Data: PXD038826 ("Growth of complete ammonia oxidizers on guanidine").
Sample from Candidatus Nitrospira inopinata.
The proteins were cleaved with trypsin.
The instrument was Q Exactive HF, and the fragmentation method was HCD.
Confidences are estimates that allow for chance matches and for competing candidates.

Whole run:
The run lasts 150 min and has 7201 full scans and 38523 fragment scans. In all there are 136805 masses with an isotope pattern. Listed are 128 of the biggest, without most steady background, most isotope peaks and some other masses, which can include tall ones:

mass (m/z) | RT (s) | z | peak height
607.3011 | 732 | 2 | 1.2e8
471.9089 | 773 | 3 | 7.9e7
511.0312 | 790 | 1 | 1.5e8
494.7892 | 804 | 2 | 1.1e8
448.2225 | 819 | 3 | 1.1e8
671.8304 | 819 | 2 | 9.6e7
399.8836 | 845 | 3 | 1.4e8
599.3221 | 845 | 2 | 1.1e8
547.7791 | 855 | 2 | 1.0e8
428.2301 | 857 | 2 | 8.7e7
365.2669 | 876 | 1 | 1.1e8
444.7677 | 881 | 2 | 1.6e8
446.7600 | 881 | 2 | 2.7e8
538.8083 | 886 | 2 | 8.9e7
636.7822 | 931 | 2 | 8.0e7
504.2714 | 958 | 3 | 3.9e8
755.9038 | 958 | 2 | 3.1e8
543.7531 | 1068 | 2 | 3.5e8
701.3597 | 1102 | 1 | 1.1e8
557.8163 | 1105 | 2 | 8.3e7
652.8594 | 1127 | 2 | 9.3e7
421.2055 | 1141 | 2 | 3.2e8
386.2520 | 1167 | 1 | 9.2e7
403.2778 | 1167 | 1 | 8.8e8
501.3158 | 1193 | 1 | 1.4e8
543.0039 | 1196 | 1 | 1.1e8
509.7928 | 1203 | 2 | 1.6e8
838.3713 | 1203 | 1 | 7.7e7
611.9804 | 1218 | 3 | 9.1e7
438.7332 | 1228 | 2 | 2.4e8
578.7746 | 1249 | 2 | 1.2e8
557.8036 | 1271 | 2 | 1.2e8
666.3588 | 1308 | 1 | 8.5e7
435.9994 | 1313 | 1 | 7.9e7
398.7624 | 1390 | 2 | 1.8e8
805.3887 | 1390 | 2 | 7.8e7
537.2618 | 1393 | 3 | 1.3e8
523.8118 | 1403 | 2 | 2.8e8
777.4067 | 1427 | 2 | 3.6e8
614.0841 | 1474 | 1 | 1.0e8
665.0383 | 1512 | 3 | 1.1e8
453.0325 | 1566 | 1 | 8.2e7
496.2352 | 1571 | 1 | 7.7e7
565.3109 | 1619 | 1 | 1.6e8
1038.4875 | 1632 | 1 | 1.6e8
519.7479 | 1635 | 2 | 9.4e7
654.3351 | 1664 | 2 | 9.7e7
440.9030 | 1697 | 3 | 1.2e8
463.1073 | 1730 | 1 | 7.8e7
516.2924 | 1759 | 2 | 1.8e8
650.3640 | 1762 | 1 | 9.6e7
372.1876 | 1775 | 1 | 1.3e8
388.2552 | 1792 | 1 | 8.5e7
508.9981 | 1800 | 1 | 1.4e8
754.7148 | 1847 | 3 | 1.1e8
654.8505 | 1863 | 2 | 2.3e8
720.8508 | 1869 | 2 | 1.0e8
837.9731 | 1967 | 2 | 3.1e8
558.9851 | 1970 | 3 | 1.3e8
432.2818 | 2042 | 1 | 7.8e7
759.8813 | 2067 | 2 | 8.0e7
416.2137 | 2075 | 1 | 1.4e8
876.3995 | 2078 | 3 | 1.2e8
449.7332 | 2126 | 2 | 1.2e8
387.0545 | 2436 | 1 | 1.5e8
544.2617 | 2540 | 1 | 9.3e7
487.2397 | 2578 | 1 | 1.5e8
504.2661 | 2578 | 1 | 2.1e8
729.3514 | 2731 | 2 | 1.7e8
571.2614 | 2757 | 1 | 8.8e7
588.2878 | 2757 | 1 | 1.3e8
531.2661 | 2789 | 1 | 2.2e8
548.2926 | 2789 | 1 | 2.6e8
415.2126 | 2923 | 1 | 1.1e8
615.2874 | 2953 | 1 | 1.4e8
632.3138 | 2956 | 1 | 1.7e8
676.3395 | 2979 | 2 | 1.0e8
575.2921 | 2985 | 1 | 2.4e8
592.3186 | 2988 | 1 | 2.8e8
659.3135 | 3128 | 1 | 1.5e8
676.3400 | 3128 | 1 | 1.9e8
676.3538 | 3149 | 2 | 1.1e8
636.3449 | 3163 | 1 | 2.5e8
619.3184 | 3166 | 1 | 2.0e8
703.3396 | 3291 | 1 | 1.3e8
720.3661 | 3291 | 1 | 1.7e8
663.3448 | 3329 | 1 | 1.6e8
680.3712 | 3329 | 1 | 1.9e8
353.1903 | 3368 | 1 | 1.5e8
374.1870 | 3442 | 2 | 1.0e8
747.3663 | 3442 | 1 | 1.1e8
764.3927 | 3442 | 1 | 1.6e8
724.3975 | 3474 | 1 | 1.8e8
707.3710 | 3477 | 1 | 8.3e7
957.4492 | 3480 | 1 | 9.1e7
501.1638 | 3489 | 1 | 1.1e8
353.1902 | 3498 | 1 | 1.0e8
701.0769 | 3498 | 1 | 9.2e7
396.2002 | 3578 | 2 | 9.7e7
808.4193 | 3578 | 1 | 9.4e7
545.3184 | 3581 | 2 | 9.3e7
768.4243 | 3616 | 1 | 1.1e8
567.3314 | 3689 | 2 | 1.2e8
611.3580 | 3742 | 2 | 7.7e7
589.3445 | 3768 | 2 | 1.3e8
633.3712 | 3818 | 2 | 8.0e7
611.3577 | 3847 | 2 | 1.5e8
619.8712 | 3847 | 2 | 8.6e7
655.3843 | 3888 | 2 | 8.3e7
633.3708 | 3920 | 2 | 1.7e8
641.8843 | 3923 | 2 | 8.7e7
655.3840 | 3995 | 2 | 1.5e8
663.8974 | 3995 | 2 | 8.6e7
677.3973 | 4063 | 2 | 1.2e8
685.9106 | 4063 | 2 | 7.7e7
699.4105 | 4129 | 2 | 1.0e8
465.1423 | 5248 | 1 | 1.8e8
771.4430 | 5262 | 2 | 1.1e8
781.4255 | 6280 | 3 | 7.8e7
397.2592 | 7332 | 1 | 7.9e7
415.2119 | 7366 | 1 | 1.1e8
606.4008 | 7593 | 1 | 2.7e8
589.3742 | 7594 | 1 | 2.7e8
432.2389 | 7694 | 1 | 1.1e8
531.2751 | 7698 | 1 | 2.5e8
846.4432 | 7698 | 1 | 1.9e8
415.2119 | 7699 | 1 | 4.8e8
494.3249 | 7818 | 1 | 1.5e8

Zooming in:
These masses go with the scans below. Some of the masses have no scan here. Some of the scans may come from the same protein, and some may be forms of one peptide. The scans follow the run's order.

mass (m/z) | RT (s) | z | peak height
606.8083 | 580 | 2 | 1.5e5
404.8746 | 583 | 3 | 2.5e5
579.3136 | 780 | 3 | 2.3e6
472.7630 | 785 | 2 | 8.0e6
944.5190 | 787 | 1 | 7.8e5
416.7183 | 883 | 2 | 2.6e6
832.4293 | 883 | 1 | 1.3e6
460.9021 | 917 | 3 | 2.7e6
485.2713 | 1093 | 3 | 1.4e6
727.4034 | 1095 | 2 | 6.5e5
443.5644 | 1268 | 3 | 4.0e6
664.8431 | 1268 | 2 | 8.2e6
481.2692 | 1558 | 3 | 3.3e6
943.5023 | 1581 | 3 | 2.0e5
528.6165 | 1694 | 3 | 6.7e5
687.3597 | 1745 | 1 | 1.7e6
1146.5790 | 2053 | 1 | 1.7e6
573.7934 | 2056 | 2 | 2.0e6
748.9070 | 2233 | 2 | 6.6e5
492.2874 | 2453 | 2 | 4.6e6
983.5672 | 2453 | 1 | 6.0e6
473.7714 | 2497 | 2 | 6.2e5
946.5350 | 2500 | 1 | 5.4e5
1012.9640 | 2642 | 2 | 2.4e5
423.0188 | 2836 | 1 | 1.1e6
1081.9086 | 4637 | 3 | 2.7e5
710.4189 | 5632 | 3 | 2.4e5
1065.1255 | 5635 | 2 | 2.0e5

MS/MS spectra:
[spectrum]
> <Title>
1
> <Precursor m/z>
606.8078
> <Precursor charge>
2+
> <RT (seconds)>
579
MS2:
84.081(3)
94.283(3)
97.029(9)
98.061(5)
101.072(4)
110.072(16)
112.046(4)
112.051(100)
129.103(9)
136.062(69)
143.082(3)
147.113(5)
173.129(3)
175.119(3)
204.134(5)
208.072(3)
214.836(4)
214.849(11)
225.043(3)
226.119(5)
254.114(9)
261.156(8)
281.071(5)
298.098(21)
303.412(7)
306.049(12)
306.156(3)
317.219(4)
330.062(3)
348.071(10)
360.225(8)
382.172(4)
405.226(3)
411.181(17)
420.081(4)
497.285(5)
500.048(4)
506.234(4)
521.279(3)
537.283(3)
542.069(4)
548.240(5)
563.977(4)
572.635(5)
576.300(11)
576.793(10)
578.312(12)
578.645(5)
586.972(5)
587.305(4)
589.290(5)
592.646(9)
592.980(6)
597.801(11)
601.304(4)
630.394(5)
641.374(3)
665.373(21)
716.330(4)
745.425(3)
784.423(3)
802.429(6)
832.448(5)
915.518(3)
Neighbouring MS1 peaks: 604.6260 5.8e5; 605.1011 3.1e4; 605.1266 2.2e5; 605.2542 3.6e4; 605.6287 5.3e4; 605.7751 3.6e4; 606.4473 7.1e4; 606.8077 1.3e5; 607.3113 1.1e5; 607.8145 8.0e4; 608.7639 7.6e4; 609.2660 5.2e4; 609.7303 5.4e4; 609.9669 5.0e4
Annotated peaks: 298.098 (b2), 665.373 (y7), 411.181 (b3), 110.072 (imm. H), 597.801 (precursor-H2O++), 129.103 (y1-H2O), 261.156 (y3), 360.225 (y4), 802.429 (y8), 147.113 (y1), 204.134 (y2), 497.285 (y5), 548.240 (b4), 716.330 (b6), 405.226 (internal-PAHV), 915.518 (y9), 306.156 (internal-HPA), 84.081 (imm. K-NH3)
Interpretation: C(+57.02)HLHPAHVGGK [near certain]
Source protein: EfeO-type cupredoxin-like domain-containing protein (NITINOP_0794, A0A0S4KQZ4, Candidatus Nitrospira)

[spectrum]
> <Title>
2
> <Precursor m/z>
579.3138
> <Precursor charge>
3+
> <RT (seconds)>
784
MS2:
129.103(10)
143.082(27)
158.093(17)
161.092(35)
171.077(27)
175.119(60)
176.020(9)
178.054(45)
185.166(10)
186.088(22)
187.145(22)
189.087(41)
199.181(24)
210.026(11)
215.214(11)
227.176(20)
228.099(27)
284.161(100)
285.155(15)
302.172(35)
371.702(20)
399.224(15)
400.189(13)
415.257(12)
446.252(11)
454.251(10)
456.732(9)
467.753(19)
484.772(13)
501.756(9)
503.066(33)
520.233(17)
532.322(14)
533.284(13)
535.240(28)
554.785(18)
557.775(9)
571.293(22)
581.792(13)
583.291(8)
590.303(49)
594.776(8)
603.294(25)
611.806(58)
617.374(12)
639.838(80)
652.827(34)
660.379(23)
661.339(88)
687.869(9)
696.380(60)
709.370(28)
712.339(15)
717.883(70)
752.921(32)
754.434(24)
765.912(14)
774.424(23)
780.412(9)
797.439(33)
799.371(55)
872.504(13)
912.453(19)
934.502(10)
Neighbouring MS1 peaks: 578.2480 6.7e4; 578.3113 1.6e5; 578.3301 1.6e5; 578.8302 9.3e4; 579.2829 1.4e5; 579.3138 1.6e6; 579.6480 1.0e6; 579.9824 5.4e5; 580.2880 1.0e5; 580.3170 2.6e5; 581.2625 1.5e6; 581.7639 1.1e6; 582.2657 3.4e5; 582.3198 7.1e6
Annotated peaks: 284.161 (b3-H2O), 661.339 (y11++), 717.883 (y12++), 175.119 (y1), 611.806 (y10++), 189.087 (b2), 302.172 (b3), 161.092 (a2), 652.827 (y11-NH3++), 797.439 (y6), 709.370 (y12-NH3++), 171.077 (b2-H2O), 603.294 (y10-NH3++), 199.181 (internal-LL-CO), 774.424 (y13++), 660.379 (y5), 227.176 (internal-LL), 467.753 (y7++), 554.785 (y9++), 158.093 (y1-NH3), 399.224 (y6++), 532.322 (y4), 765.912 (y13-NH3++), 415.257 (b4), 934.502 (y7), 780.412 (y6-NH3)
Interpretation: STLLVNSSHHQSVK(+43.01)R [likely]
Source protein: Putative Gamma-glutamyl-gamma-aminobutyrate hydrolase (NITINOP_1090, A0A0S4KNN0, Candidatus Nitrospira), if the peptide is right

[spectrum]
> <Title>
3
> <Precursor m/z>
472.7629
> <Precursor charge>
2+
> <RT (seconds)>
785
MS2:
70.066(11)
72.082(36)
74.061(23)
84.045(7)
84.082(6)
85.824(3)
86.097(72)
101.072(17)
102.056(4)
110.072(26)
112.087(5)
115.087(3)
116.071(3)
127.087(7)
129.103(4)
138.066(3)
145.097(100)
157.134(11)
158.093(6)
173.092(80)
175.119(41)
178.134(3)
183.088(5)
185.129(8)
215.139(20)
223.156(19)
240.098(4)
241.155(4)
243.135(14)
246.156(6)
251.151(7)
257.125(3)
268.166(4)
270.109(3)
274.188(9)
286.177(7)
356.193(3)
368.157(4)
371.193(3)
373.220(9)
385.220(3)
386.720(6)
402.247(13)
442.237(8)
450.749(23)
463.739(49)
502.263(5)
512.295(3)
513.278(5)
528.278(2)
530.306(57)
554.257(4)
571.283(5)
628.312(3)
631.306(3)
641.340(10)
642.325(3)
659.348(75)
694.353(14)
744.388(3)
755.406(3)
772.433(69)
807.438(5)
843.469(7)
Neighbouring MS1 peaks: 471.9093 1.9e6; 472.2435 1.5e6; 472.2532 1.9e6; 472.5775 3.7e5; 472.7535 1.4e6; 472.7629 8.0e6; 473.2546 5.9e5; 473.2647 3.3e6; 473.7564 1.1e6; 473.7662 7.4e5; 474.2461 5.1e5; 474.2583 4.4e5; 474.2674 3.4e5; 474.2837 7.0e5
Annotated peaks: 145.097 (a2), 173.092 (b2), 659.348 (y5), 86.097 (imm. L/I), 772.433 (y6), 530.306 (y4), 175.119 (y1), 72.082 (imm. V), 74.061 (a1), 215.139 (internal-LE-CO), 101.072 (imm. Q), 243.135 (internal-LE), 402.247 (y3), 157.134 (internal-AL-CO), 641.340 (y5-H2O), 274.188 (y2), 185.129 (internal-AL), 843.469 (y7), 286.177 (b3), 84.045 (imm. E-H2O), 158.093 (y1-NH3), 386.720 (y6++), 513.278 (y4-NH3), 112.087 (imm. R-NH3), 268.166 (b3-H2O), 102.056 (imm. E), 512.295 (y4-H2O), 642.325 (y5-NH3), 371.193 (internal-LEQ), 257.125 (internal-QQ), 356.193 (internal-QQV), 385.220 (y3-NH3), 755.406 (y6-NH3)
Interpretation: TALEQQVR [near certain]
Source protein: Uncharacterized protein (NITINOP_1929, A0A0S4KS97, Candidatus Nitrospira)

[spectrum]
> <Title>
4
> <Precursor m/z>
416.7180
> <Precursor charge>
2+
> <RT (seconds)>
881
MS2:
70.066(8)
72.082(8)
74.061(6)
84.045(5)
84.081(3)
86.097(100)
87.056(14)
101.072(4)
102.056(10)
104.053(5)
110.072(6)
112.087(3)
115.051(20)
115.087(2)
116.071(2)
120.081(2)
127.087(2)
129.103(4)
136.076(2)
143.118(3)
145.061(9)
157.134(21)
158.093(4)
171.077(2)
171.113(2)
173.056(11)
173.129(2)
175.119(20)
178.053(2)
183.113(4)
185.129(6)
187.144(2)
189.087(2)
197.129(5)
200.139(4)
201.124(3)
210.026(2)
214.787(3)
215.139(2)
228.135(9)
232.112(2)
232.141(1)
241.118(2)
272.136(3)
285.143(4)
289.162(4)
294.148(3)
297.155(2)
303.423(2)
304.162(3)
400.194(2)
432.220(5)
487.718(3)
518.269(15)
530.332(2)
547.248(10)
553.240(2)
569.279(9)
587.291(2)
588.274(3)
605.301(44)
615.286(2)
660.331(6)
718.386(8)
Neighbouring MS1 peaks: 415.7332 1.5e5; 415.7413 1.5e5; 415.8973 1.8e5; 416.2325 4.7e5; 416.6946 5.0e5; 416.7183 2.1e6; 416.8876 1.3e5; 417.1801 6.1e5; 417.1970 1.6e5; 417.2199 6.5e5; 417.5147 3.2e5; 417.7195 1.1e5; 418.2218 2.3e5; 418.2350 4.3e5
Annotated peaks: 86.097 (imm. L/I), 605.301 (y5), 175.119 (y1), 115.051 (b1), 518.269 (y4), 87.056 (a1), 228.135 (b2), 718.386 (y6), 74.061 (imm. T), 84.045 (imm. Q-NH3), 101.072 (imm. Q), 289.162 (y2), 183.113 (internal-LS-H2O), 158.093 (y1-NH3), 200.139 (a2), 272.136 (y2-NH3), 201.124 (internal-LS), 112.087 (imm. R-NH3), 294.148 (y5-H2O++), 588.274 (y5-NH3), 173.129 (internal-LS-CO), 400.194 (y3-NH3), 587.291 (y5-H2O), 171.077 (internal-ST-H2O), 297.155 (b3-H2O), 189.087 (internal-ST)
Interpretation: (+43.01)-ALSTQNR [very likely]
Source protein: Uncharacterized protein (NITINOP_1929, A0A0S4KS97, Candidatus Nitrospira)

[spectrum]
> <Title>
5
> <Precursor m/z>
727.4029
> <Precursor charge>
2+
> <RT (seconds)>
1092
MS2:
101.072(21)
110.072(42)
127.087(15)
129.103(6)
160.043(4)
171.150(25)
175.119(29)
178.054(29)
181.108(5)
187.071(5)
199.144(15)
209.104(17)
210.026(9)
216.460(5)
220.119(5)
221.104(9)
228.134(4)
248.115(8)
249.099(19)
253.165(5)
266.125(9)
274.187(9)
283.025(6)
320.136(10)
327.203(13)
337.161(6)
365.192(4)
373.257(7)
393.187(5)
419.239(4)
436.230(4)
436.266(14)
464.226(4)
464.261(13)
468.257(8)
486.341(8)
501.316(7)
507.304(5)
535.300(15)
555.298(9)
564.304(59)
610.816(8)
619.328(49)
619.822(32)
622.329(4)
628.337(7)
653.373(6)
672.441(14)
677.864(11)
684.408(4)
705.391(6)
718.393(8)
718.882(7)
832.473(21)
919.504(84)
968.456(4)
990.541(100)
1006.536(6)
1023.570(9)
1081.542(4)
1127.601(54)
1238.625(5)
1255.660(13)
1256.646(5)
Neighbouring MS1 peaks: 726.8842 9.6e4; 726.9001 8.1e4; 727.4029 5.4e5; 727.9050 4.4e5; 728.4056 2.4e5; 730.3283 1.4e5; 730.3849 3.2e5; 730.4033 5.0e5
Annotated peaks: 990.541 (y9), 919.504 (y8), 564.304 (y10++), 1127.601 (y10), 619.328 (y11-H2O++), 110.072 (imm. H), 619.822 (y11-NH3++), 175.119 (y1), 171.150 (a2), 101.072 (imm. Q), 832.473 (y7), 209.104 (internal-HA), 199.144 (b2), 535.300 (b5), 436.266 (a4), 672.441 (y6), 464.261 (b4), 1255.660 (y11), 327.203 (b3), 677.864 (y12++), 274.187 (y2), 266.125 (internal-QH), 555.298 (y10-H2O++), 718.393 (precursor-H2O++), 486.341 (y4), 718.882 (precursor-NH3++), 373.257 (y3), 628.337 (y11++), 337.161 (internal-QHA), 1238.625 (y11-NH3), 507.304 (a5), 181.108 (internal-HA-CO), 228.134 (internal-VQ), 622.329 (b6), 968.456 (b9), 436.230 (internal-VQHA), 1081.542 (b10), 365.192 (internal-VQH)
Interpretation: VVQHASC(+57.02)SVLVVR [near certain]
Source protein: Putative Universal stress protein UspA (NITINOP_0537, A0A0S4KQA4, Candidatus Nitrospira)

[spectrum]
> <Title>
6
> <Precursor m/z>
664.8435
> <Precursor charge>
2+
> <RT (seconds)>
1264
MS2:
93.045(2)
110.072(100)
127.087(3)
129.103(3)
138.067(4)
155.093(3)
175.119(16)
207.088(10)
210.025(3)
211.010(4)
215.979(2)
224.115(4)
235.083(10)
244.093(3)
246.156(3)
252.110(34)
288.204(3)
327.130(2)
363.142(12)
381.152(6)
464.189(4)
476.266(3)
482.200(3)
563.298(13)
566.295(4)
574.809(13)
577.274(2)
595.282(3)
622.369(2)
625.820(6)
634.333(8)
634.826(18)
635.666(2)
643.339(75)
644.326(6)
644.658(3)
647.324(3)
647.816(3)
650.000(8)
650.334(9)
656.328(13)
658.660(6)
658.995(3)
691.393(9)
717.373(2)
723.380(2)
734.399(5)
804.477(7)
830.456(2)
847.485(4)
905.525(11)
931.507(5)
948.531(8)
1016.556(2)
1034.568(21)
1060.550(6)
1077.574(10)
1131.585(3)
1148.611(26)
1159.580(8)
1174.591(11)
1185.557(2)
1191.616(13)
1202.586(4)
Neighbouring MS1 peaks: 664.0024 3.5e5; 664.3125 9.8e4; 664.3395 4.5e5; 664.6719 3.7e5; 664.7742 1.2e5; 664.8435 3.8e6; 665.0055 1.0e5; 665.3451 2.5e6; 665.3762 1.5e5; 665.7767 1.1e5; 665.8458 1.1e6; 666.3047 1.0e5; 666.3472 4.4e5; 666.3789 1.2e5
Annotated peaks: 110.072 (imm. H), 252.110 (b2), 175.119 (y1), 563.298 (y5), 656.328 (precursor-NH3++), 1191.616 (y10), 363.142 (b3-H2O), 1174.591 (y10-NH3), 1077.574 (y9), 235.083 (b2-NH3), 948.531 (y8), 381.152 (b3), 1060.550 (y9-NH3), 734.399 (y6), 931.507 (y8-NH3), 847.485 (y7), 224.115 (a2), 464.189 (b4-H2O), 476.266 (y4), 482.200 (b4), 246.156 (y2), 595.282 (b5), 244.093 (internal-NE), 830.456 (y7-NH3), 717.373 (y6-NH3), 577.274 (b5-H2O)
Interpretation: HNETLK(+43.01)SMVAR [very likely]
Source protein: Uncharacterized protein (NITINOP_1929, A0A0S4KS97, Candidatus Nitrospira)

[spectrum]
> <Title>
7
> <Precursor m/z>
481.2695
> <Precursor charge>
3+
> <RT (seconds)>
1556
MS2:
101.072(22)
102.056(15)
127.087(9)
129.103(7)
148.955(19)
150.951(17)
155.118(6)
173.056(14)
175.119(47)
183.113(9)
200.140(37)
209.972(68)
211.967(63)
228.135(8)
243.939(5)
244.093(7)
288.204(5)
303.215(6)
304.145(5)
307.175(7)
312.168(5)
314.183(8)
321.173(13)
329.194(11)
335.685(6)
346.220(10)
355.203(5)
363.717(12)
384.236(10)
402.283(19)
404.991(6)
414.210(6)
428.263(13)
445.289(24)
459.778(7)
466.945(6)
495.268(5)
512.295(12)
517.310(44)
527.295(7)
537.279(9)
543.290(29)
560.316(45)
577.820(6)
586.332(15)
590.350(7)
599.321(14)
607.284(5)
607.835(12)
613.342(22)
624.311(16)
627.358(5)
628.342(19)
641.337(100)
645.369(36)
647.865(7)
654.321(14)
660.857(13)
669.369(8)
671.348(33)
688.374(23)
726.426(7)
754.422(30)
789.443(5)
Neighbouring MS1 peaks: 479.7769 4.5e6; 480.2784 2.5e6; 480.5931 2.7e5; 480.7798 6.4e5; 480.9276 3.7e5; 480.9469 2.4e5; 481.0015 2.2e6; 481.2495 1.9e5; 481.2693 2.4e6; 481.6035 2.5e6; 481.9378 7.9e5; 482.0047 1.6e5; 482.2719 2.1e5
Annotated peaks: 641.337 (b5), 175.119 (y1), 560.316 (y4), 200.140 (a2), 671.348 (y5-NH3), 754.422 (b6), 543.290 (y4-NH3), 445.289 (y3), 688.374 (y5), 101.072 (imm. Q), 613.342 (a5), 624.311 (b5-NH3), 102.056 (imm. E), 599.321 (y9-NH3++), 321.173 (b5++), 428.263 (y3-NH3), 607.835 (y9++), 512.295 (b4), 329.194 (y2-NH3), 346.220 (y2), 384.236 (b3), 228.135 (b2), 726.426 (a6), 527.295 (internal-LRQE), 244.093 (internal-QD), 414.210 (internal-RQE), 335.685 (y5-H2O++), 312.168 (b5-H2O++), 495.268 (b4-NH3)
Interpretation: NLRQELQDVK(+43.01)R [very likely]
Source protein: Uncharacterized protein (NITINOP_1929, A0A0S4KS97, Candidatus Nitrospira)

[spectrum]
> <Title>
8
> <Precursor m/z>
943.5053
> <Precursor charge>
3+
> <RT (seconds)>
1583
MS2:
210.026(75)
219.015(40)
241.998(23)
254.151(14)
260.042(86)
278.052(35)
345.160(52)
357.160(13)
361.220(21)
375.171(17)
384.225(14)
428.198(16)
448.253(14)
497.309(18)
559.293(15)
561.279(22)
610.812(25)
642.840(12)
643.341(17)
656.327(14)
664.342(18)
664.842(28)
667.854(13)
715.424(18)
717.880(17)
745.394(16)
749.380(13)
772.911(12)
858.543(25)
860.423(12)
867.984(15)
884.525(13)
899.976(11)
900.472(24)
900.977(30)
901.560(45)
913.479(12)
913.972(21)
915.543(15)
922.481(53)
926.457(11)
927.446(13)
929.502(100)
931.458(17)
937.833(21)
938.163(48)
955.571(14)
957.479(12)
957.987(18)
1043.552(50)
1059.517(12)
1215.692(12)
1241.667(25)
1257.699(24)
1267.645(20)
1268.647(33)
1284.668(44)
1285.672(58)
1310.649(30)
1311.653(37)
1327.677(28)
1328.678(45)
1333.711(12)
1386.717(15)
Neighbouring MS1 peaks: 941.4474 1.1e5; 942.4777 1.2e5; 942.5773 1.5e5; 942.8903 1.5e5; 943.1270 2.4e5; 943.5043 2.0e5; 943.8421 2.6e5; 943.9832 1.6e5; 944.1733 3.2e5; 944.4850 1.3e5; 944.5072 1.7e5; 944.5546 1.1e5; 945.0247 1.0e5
Annotated peaks: 938.163 (precursor-NH3+++ isotope), 900.977 (b17++ 2nd isotope), 610.812 (b11++), 900.472 (b17++ isotope), 1257.699 (y13), 561.279 (b10++), 937.833 (precursor-NH3+++), 957.987 (b18++ isotope), 715.424 (y7), 717.880 (b13++), 915.543 (y9), 1333.711 (b12), 957.479 (b18++), 899.976 (b17++)
Interpretation: HLREQGSQQGVITHGGLDTVGAVAK(+43.01)AR [long shot]
Source protein: Carbamoyl phosphate synthase small chain (carA, A0A0S4KWV9, Candidatus Nitrospira), if the peptide is right

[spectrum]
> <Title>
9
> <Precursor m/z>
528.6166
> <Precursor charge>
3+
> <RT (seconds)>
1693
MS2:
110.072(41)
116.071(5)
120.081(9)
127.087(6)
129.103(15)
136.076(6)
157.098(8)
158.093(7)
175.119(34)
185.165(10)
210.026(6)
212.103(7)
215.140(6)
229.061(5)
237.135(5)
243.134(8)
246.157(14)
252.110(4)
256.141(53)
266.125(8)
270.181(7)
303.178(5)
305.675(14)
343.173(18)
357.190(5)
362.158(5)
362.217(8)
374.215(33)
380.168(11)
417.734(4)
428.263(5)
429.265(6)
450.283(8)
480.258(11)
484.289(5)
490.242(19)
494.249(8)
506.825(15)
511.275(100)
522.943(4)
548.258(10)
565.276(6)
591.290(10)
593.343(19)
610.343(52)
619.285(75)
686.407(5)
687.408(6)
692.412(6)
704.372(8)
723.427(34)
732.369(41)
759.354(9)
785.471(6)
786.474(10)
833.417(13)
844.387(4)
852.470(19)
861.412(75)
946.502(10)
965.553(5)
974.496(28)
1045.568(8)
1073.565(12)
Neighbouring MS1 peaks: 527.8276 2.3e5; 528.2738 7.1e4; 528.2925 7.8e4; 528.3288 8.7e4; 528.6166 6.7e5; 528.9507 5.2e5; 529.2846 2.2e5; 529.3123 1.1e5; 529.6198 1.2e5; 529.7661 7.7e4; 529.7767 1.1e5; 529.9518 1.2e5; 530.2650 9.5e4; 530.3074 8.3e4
Annotated peaks: 511.275 (y4), 861.412 (b7), 619.285 (b5), 256.141 (y4++), 610.343 (y5), 732.369 (b6), 110.072 (imm. H), 723.427 (y6), 175.119 (y1), 374.215 (y3), 974.496 (b8), 490.242 (b4), 852.470 (y7), 343.173 (b3), 305.675 (y5++), 246.157 (y2), 833.417 (a7), 1073.565 (b9), 946.502 (a8), 591.290 (a5), 120.081 (imm. F), 704.372 (a6), 1045.568 (a9), 243.134 (internal-EL), 494.249 (y4-NH3), 362.217 (y6++), 266.125 (internal-HQ), 158.093 (y1-NH3), 215.140 (internal-EL-CO), 237.135 (internal-VH), 357.190 (y3-NH3), 965.553 (y8), 522.943 (precursor-NH3+++), 844.387 (b7-NH3), 417.734 (y7-H2O++)
Interpretation: RADFELELVHQAR [near certain]
Source protein: Putative Gamma-glutamyl-gamma-aminobutyrate hydrolase (NITINOP_1090, A0A0S4KNN0, Candidatus Nitrospira)
Likely co-fragmented peptide: HNQPAPNMVLAYAR, charge 3, m/z 527.94; its peaks: 252.110 (b2), 380.168 (b3), 480.258 (y4), 548.258 (b5), 593.343 (y5), 692.412 (y6), 759.354 (b7)

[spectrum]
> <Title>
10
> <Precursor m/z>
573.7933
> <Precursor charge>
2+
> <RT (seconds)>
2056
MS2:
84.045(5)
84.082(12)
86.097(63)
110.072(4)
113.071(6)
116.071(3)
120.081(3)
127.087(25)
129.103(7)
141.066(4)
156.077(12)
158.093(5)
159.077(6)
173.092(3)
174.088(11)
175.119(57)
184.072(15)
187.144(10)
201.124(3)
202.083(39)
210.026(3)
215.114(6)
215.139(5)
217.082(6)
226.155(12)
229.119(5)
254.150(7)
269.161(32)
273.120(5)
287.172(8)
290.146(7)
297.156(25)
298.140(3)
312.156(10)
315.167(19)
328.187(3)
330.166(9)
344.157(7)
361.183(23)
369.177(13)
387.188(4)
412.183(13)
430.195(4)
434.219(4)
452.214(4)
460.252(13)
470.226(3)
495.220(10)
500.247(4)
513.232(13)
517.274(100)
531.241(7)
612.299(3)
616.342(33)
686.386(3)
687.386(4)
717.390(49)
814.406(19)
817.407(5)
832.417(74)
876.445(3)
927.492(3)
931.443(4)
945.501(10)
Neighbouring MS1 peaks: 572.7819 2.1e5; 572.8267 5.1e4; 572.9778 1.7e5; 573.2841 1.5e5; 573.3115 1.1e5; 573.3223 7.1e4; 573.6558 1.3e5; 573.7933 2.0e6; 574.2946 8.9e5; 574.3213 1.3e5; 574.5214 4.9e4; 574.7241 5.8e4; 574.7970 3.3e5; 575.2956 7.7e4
Annotated peaks: 517.274 (y5), 832.417 (y8), 86.097 (imm. L/I), 175.119 (y1), 717.390 (y7), 202.083 (b2), 616.342 (y6), 297.156 (b3-H2O), 361.183 (y3), 315.167 (b3), 814.406 (y8-H2O), 184.072 (b2-H2O), 513.232 (b5-H2O), 412.183 (b4-H2O), 460.252 (y4), 174.088 (a2), 945.501 (y9), 187.144 (internal-TL-CO), 312.156 (internal-TLD-H2O), 330.166 (internal-TLD), 287.172 (a3), 344.157 (y3-NH3), 531.241 (b5), 290.146 (y2), 217.082 (internal-DT), 273.120 (y2-NH3), 158.093 (y1-NH3), 215.139 (internal-TL), 229.119 (internal-LD), 430.195 (b4), 500.247 (y5-NH3), 201.124 (internal-TV), 927.492 (y9-H2O), 612.299 (b6-H2O)
Interpretation: (+43.01)-GTLDTVGVADR [very likely]
Source protein: Small ribosomal subunit protein uS12 (rpsL, A0A0S4KW97, Candidatus Nitrospira)

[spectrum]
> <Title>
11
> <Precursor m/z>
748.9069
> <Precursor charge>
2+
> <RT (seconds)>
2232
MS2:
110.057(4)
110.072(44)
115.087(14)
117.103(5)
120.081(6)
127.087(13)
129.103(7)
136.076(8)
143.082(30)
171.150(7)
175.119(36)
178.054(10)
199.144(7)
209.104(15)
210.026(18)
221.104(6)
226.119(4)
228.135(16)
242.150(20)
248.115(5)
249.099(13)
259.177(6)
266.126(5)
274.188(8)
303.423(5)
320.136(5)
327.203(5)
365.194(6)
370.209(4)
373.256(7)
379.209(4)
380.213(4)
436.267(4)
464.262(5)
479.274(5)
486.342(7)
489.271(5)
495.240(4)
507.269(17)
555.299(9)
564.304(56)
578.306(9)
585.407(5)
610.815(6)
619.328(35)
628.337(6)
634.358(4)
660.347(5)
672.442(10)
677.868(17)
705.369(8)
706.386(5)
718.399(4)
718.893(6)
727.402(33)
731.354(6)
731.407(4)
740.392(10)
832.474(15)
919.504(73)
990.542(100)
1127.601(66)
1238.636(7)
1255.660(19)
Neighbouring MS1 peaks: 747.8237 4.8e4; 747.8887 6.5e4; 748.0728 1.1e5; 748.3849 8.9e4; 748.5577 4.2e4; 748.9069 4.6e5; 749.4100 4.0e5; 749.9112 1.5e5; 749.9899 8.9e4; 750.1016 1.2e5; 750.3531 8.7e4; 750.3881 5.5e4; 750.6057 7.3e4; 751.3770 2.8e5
Relative to scan 5, this peptide measures about 43.01 Da heavier. Recurring here: that scan's y7, y8, y9, y10, y10++, y11, y11++ and y12++. Shifted by that mass: that scan's b2 to 242.150, b3 to 370.209, b4 to 507.269, b5 to 578.306.
Annotated peaks: 990.542 (y9), 919.504 (y8), 1127.601 (y10), 564.304 (y10++), 110.072 (imm. H), 175.119 (y1), 619.328 (y11-H2O++), 143.082 (b1), 242.150 (b2), 1255.660 (y11), 507.269 (b4), 677.868 (y12++), 228.135 (internal-VQ), 832.474 (y7), 209.104 (internal-HA), 115.087 (a1), 672.442 (y6), 740.392 (precursor-NH3++), 555.299 (y10-H2O++), 578.306 (b5), 274.188 (y2), 486.342 (y4), 199.144 (internal-VV), 171.150 (internal-VV-CO), 373.256 (y3), 1238.636 (y11-NH3), 365.194 (internal-VQH), 628.337 (y11++), 479.274 (a4), 585.407 (y5), 266.126 (internal-QH), 370.209 (b3)
Interpretation: (+43.01)-VVQHASC(+57.02)SVLVVR [very likely]
Source protein: Putative Universal stress protein UspA (NITINOP_0537, A0A0S4KQA4, Candidatus Nitrospira)

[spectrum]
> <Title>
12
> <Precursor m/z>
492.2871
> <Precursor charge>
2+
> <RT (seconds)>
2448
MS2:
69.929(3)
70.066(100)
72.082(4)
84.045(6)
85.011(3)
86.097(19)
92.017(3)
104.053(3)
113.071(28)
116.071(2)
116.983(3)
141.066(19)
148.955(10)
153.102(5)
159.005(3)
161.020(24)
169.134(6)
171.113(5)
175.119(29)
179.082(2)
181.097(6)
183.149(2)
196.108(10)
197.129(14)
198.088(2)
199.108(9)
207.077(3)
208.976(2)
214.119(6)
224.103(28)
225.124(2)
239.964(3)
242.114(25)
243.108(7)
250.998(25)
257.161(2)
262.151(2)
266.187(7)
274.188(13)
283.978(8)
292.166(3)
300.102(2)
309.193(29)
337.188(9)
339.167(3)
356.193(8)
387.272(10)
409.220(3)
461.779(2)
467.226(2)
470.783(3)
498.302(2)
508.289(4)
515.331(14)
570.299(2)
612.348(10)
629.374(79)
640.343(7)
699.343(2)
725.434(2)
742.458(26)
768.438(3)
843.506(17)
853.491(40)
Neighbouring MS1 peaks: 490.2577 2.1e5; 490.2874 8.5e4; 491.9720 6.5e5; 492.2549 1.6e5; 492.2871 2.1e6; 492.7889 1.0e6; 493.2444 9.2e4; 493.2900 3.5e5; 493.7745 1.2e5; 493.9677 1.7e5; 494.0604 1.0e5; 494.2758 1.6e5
Annotated peaks: 70.066 (imm. P), 629.374 (y5), 175.119 (y1), 224.103 (b2-H2O), 113.071 (a1), 742.458 (y6), 242.114 (b2), 141.066 (b1), 86.097 (imm. L/I), 843.506 (y7), 515.331 (y4), 274.188 (y2), 387.272 (y3), 612.348 (y5-NH3), 337.188 (b3-H2O), 356.193 (internal-INQ), 243.108 (internal-NQ), 84.045 (imm. Q-NH3), 214.119 (a2), 72.082 (imm. V), 498.302 (y4-NH3), 257.161 (y2-NH3), 725.434 (y6-NH3)
Interpretation: (+43.01)-PTINQLVR [very likely]
Source protein: Small ribosomal subunit protein uS12 (rpsL, A0A0S4KW97, Candidatus Nitrospira)

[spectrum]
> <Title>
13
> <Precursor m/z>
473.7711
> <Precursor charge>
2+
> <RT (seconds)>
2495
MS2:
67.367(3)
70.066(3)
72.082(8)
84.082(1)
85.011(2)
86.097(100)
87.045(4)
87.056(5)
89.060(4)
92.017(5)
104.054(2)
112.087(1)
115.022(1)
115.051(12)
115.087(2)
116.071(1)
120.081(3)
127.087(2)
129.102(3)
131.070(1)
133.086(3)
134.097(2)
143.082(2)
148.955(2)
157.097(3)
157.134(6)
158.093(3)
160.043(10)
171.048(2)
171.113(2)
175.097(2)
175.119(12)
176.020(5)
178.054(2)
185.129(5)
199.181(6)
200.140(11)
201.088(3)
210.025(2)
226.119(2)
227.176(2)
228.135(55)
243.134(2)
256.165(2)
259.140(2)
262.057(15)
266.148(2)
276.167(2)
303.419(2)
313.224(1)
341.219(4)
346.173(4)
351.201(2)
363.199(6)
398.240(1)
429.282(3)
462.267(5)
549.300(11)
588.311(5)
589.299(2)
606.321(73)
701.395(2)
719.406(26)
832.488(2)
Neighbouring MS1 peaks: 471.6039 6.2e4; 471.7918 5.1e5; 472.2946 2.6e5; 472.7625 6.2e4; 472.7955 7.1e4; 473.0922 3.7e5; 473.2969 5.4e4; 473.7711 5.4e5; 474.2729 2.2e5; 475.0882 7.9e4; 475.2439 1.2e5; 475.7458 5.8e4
Annotated peaks: 86.097 (imm. L/I), 606.321 (y6), 228.135 (b2), 719.406 (y7), 115.051 (b1), 175.119 (y1), 200.140 (a2), 549.300 (y5), 72.082 (imm. V), 363.199 (y3), 199.181 (internal-LL-CO), 462.267 (y4), 87.056 (a1), 588.311 (y6-H2O), 341.219 (b3), 346.173 (y3-NH3), 158.093 (y1-NH3), 832.488 (y8), 259.140 (y2-NH3), 276.167 (y2), 227.176 (internal-LL), 171.113 (internal-LG), 266.148 (y5-H2O++), 701.395 (y7-H2O), 351.201 (y7-H2O++), 589.299 (y6-NH3), 112.087 (imm. R-NH3), 313.224 (a3), 398.240 (b4)
Interpretation: (+43.01)-ALLGSVSTR [very likely]
Source protein: Putative Universal stress protein UspA (NITINOP_0537, A0A0S4KQA4, Candidatus Nitrospira)

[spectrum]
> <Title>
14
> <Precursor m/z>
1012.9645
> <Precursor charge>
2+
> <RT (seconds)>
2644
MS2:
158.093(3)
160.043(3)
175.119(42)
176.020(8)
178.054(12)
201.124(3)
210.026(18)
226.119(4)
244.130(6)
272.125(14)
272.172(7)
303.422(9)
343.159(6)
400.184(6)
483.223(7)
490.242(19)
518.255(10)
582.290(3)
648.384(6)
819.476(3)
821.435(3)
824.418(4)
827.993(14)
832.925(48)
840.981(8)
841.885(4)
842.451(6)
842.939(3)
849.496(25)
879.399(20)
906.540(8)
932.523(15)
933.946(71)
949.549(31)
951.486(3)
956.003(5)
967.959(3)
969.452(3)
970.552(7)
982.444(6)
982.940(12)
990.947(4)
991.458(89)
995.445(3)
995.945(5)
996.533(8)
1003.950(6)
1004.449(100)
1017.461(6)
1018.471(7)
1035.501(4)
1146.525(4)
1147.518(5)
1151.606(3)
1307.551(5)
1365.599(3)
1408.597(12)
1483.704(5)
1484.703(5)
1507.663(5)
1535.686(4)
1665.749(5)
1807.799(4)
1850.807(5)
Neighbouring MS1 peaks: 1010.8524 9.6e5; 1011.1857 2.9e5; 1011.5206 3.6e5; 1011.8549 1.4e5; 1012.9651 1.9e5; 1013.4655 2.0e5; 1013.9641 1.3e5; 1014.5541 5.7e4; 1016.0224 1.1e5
Annotated peaks: 1004.449 (precursor-NH3++), 933.946 (y15++), 175.119 (y1), 879.399 (y6), 490.242 (y3), 272.125 (b2), 1408.597 (y10-NH3), 1018.471 (y7-NH3), 483.223 (b5-H2O), 343.159 (b3), 1003.950 (precursor-H2O++), 244.130 (a2), 400.184 (b4), 1147.518 (y8-NH3), 1665.749 (y13-NH3), 1850.807 (b15), 1307.551 (y9-NH3), 1507.663 (y11-NH3), 1535.686 (b13), 1035.501 (y7), 841.885 (y13++), 1146.525 (b10), 582.290 (b6-H2O), 201.124 (internal-TV), 158.093 (y1-NH3)
Interpretation: (+43.01)-DLAGTVTC(+57.02)ERPYEWER [likely]
Source protein: Carbamoyl phosphate synthase small chain (carA, A0A0S4KWV9, Candidatus Nitrospira), if the peptide is right

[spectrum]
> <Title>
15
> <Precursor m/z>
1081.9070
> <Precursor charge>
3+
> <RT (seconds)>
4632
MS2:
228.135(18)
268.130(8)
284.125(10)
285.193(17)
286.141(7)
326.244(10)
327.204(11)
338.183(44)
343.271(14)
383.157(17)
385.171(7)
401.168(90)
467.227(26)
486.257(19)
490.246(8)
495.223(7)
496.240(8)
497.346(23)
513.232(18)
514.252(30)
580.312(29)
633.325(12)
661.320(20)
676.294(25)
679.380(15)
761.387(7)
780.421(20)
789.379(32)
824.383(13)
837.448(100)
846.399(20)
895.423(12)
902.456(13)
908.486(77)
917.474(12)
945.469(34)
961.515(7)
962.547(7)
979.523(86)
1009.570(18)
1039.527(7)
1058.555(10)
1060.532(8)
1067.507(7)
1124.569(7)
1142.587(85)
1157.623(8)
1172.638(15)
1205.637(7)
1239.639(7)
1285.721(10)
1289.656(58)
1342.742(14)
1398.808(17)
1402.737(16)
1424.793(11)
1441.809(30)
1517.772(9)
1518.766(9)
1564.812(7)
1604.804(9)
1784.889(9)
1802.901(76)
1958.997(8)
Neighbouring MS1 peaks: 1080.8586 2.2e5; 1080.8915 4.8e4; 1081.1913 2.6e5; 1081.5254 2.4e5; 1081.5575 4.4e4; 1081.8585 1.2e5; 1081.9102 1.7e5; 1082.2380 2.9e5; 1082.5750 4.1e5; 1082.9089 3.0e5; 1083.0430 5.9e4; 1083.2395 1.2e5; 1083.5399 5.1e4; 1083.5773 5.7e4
Annotated peaks: 837.448 (y7), 401.168 (internal-PTSD), 979.523 (y9), 1142.587 (y10), 908.486 (y8), 1802.901 (y16), 1289.656 (y11), 338.183 (y2), 514.252 (internal-PTSDL), 1441.809 (b13), 580.312 (y4), 467.227 (y3), 676.294 (internal-PGETQY), 497.346 (b4), 661.320 (internal-PTSDLF), 780.421 (y6), 513.232 (internal-PGETQ), 1009.570 (b9), 285.193 (internal-LK(+43.01)), 1402.737 (y12), 679.380 (y5), 1172.638 (b10), 1342.742 (b12), 1424.793 (b13-NH3), 1285.721 (b11), 284.125 (internal-PGE), 326.244 (b3), 1604.804 (y14), 1518.766 (y13 isotope), 1517.772 (y13), 1784.889 (y16-H2O), 268.130 (internal-PTS-H2O), 1958.997 (y18), 286.141 (internal-PTS), 961.515 (y9-H2O), 385.171 (internal-PGET), 1124.569 (y10-H2O)
Interpretation: LVLK(+43.01)PGETQYIGVPTSDLFYAAGTVLEYR [very likely]
Source protein: EfeO-type cupredoxin-like domain-containing protein (NITINOP_0794, A0A0S4KQZ4, Candidatus Nitrospira)

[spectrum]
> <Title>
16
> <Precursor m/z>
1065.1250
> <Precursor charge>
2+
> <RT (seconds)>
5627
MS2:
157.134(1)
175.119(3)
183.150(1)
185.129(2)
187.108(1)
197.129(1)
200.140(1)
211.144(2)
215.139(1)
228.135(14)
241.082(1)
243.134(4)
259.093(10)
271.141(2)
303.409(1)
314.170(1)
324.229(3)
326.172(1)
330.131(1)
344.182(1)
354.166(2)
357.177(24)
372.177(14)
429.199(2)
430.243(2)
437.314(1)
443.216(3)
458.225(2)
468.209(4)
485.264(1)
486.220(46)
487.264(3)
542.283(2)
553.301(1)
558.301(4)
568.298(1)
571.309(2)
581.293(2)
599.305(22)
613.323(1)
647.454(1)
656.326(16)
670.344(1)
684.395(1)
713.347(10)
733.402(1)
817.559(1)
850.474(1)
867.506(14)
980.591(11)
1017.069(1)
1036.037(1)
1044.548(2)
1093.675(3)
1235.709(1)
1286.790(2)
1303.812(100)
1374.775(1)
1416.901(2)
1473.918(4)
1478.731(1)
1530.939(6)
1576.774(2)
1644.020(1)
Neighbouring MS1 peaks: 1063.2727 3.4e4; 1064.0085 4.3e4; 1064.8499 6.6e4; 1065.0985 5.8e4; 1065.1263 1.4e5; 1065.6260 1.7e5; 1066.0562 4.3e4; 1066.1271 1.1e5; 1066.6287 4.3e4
Annotated peaks: 1303.812 (y13), 486.220 (b4), 357.177 (b3), 599.305 (b5), 656.326 (b6), 372.177 (internal-IEE), 228.135 (b2), 867.506 (y9), 980.591 (y10), 259.093 (internal-EE), 713.347 (b7), 1530.939 (y16), 243.134 (internal-IE), 558.301 (y6), 468.209 (b4-H2O), 1473.918 (y15), 175.119 (y1), 487.264 (y5), 324.229 (internal-IPL), 1093.675 (y11), 581.293 (b5-H2O), 458.225 (a4), 211.144 (internal-IP), 354.166 (internal-IEE-H2O), 429.199 (internal-EELG), 571.309 (a5), 1416.901 (y14), 1286.790 (y13-NH3), 430.243 (y4), 1644.020 (y17), 215.139 (internal-IE-CO), 850.474 (y9-NH3), 437.314 (internal-IPLI), 183.150 (internal-IP-CO), 485.264 (internal-IEEL), 200.140 (a2), 241.082 (internal-EE-H2O), 647.454 (internal-PLILPL)
Interpretation: (+43.01)-AIEELGGIPLILPLVAGPSAR [very likely]
Source protein: Putative Gamma-glutamyl-gamma-aminobutyrate hydrolase (NITINOP_1090, A0A0S4KNN0, Candidatus Nitrospira)

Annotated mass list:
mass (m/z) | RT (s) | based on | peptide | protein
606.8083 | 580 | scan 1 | C(+57.02)HLHPAHVGGK | EfeO-type cupredoxin-like domain-containing protein (A0A0S4KQZ4)
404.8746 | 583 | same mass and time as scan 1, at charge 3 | C(+57.02)HLHPAHVGGK | EfeO-type cupredoxin-like domain-containing protein (A0A0S4KQZ4)
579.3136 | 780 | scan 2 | STLLVNSSHHQSVK(+43.01)R (uncertain) | Putative Gamma-glutamyl-gamma-aminobutyrate hydrolase (A0A0S4KNN0), if the peptide is right
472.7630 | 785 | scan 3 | TALEQQVR | Uncharacterized protein (A0A0S4KS97)
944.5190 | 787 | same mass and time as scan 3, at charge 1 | TALEQQVR | Uncharacterized protein (A0A0S4KS97)
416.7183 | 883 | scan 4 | (+43.01)-ALSTQNR | Uncharacterized protein (A0A0S4KS97)
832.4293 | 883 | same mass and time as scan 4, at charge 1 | (+43.01)-ALSTQNR | Uncharacterized protein (A0A0S4KS97)
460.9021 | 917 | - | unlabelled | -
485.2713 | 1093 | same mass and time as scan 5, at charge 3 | VVQHASC(+57.02)SVLVVR | Putative Universal stress protein UspA (A0A0S4KQA4)
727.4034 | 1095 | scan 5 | VVQHASC(+57.02)SVLVVR | Putative Universal stress protein UspA (A0A0S4KQA4)
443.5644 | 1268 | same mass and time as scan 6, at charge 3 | HNETLK(+43.01)SMVAR | Uncharacterized protein (A0A0S4KS97)
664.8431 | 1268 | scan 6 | HNETLK(+43.01)SMVAR | Uncharacterized protein (A0A0S4KS97)
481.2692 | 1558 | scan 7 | NLRQELQDVK(+43.01)R | Uncharacterized protein (A0A0S4KS97)
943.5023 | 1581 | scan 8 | HLREQGSQQGVITHGGLDTVGAVAK(+43.01)AR (only a guess) | carA, if the peptide is right
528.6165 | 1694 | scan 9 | RADFELELVHQAR | Putative Gamma-glutamyl-gamma-aminobutyrate hydrolase (A0A0S4KNN0)
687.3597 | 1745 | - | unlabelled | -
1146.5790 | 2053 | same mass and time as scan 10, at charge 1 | (+43.01)-GTLDTVGVADR | rpsL
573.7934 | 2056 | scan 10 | (+43.01)-GTLDTVGVADR | rpsL
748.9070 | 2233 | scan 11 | (+43.01)-VVQHASC(+57.02)SVLVVR | Putative Universal stress protein UspA (A0A0S4KQA4)
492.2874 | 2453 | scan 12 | (+43.01)-PTINQLVR | rpsL
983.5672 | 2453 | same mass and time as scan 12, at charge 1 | (+43.01)-PTINQLVR | rpsL
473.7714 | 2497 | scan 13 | (+43.01)-ALLGSVSTR | Putative Universal stress protein UspA (A0A0S4KQA4)
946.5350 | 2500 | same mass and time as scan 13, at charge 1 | (+43.01)-ALLGSVSTR | Putative Universal stress protein UspA (A0A0S4KQA4)
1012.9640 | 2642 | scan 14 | (+43.01)-DLAGTVTC(+57.02)ERPYEWER (uncertain) | carA, if the peptide is right
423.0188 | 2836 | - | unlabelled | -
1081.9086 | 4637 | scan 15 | LVLK(+43.01)PGETQYIGVPTSDLFYAAGTVLEYR | EfeO-type cupredoxin-like domain-containing protein (A0A0S4KQZ4)
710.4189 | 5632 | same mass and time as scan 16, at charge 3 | (+43.01)-AIEELGGIPLILPLVAGPSAR | Putative Gamma-glutamyl-gamma-aminobutyrate hydrolase (A0A0S4KNN0)
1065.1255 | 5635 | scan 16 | (+43.01)-AIEELGGIPLILPLVAGPSAR | Putative Gamma-glutamyl-gamma-aminobutyrate hydrolase (A0A0S4KNN0)

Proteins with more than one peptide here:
- Scans 1 and 15: 2 peptides of EfeO-type cupredoxin-like domain-containing protein (NITINOP_0794, A0A0S4KQZ4, Candidatus Nitrospira). These scans cover residues 115-154 of its 159 residues.
- Scans 3, 4, 6 and 7: 4 peptides of Uncharacterized protein (NITINOP_1929, A0A0S4KS97, Candidatus Nitrospira). These scans cover residues 47-54 and 101-129 of its 221 residues.
- Scans 5, 11 and 13: 2 peptides of Putative Universal stress protein UspA (NITINOP_0537, A0A0S4KQA4, Candidatus Nitrospira). These scans cover residues 264-285 of its 285 residues.
- Scans 9 and 16: 2 peptides of Putative Gamma-glutamyl-gamma-aminobutyrate hydrolase (NITINOP_1090, A0A0S4KNN0, Candidatus Nitrospira). These scans cover residues 35-55 and 94-106 of its 246 residues. Scan 2 may belong here too.
- Scans 10 and 12: 2 peptides of Small ribosomal subunit protein uS12 (rpsL, A0A0S4KW97, Candidatus Nitrospira). These scans cover residues 2-9 and 100-110 of its 123 residues.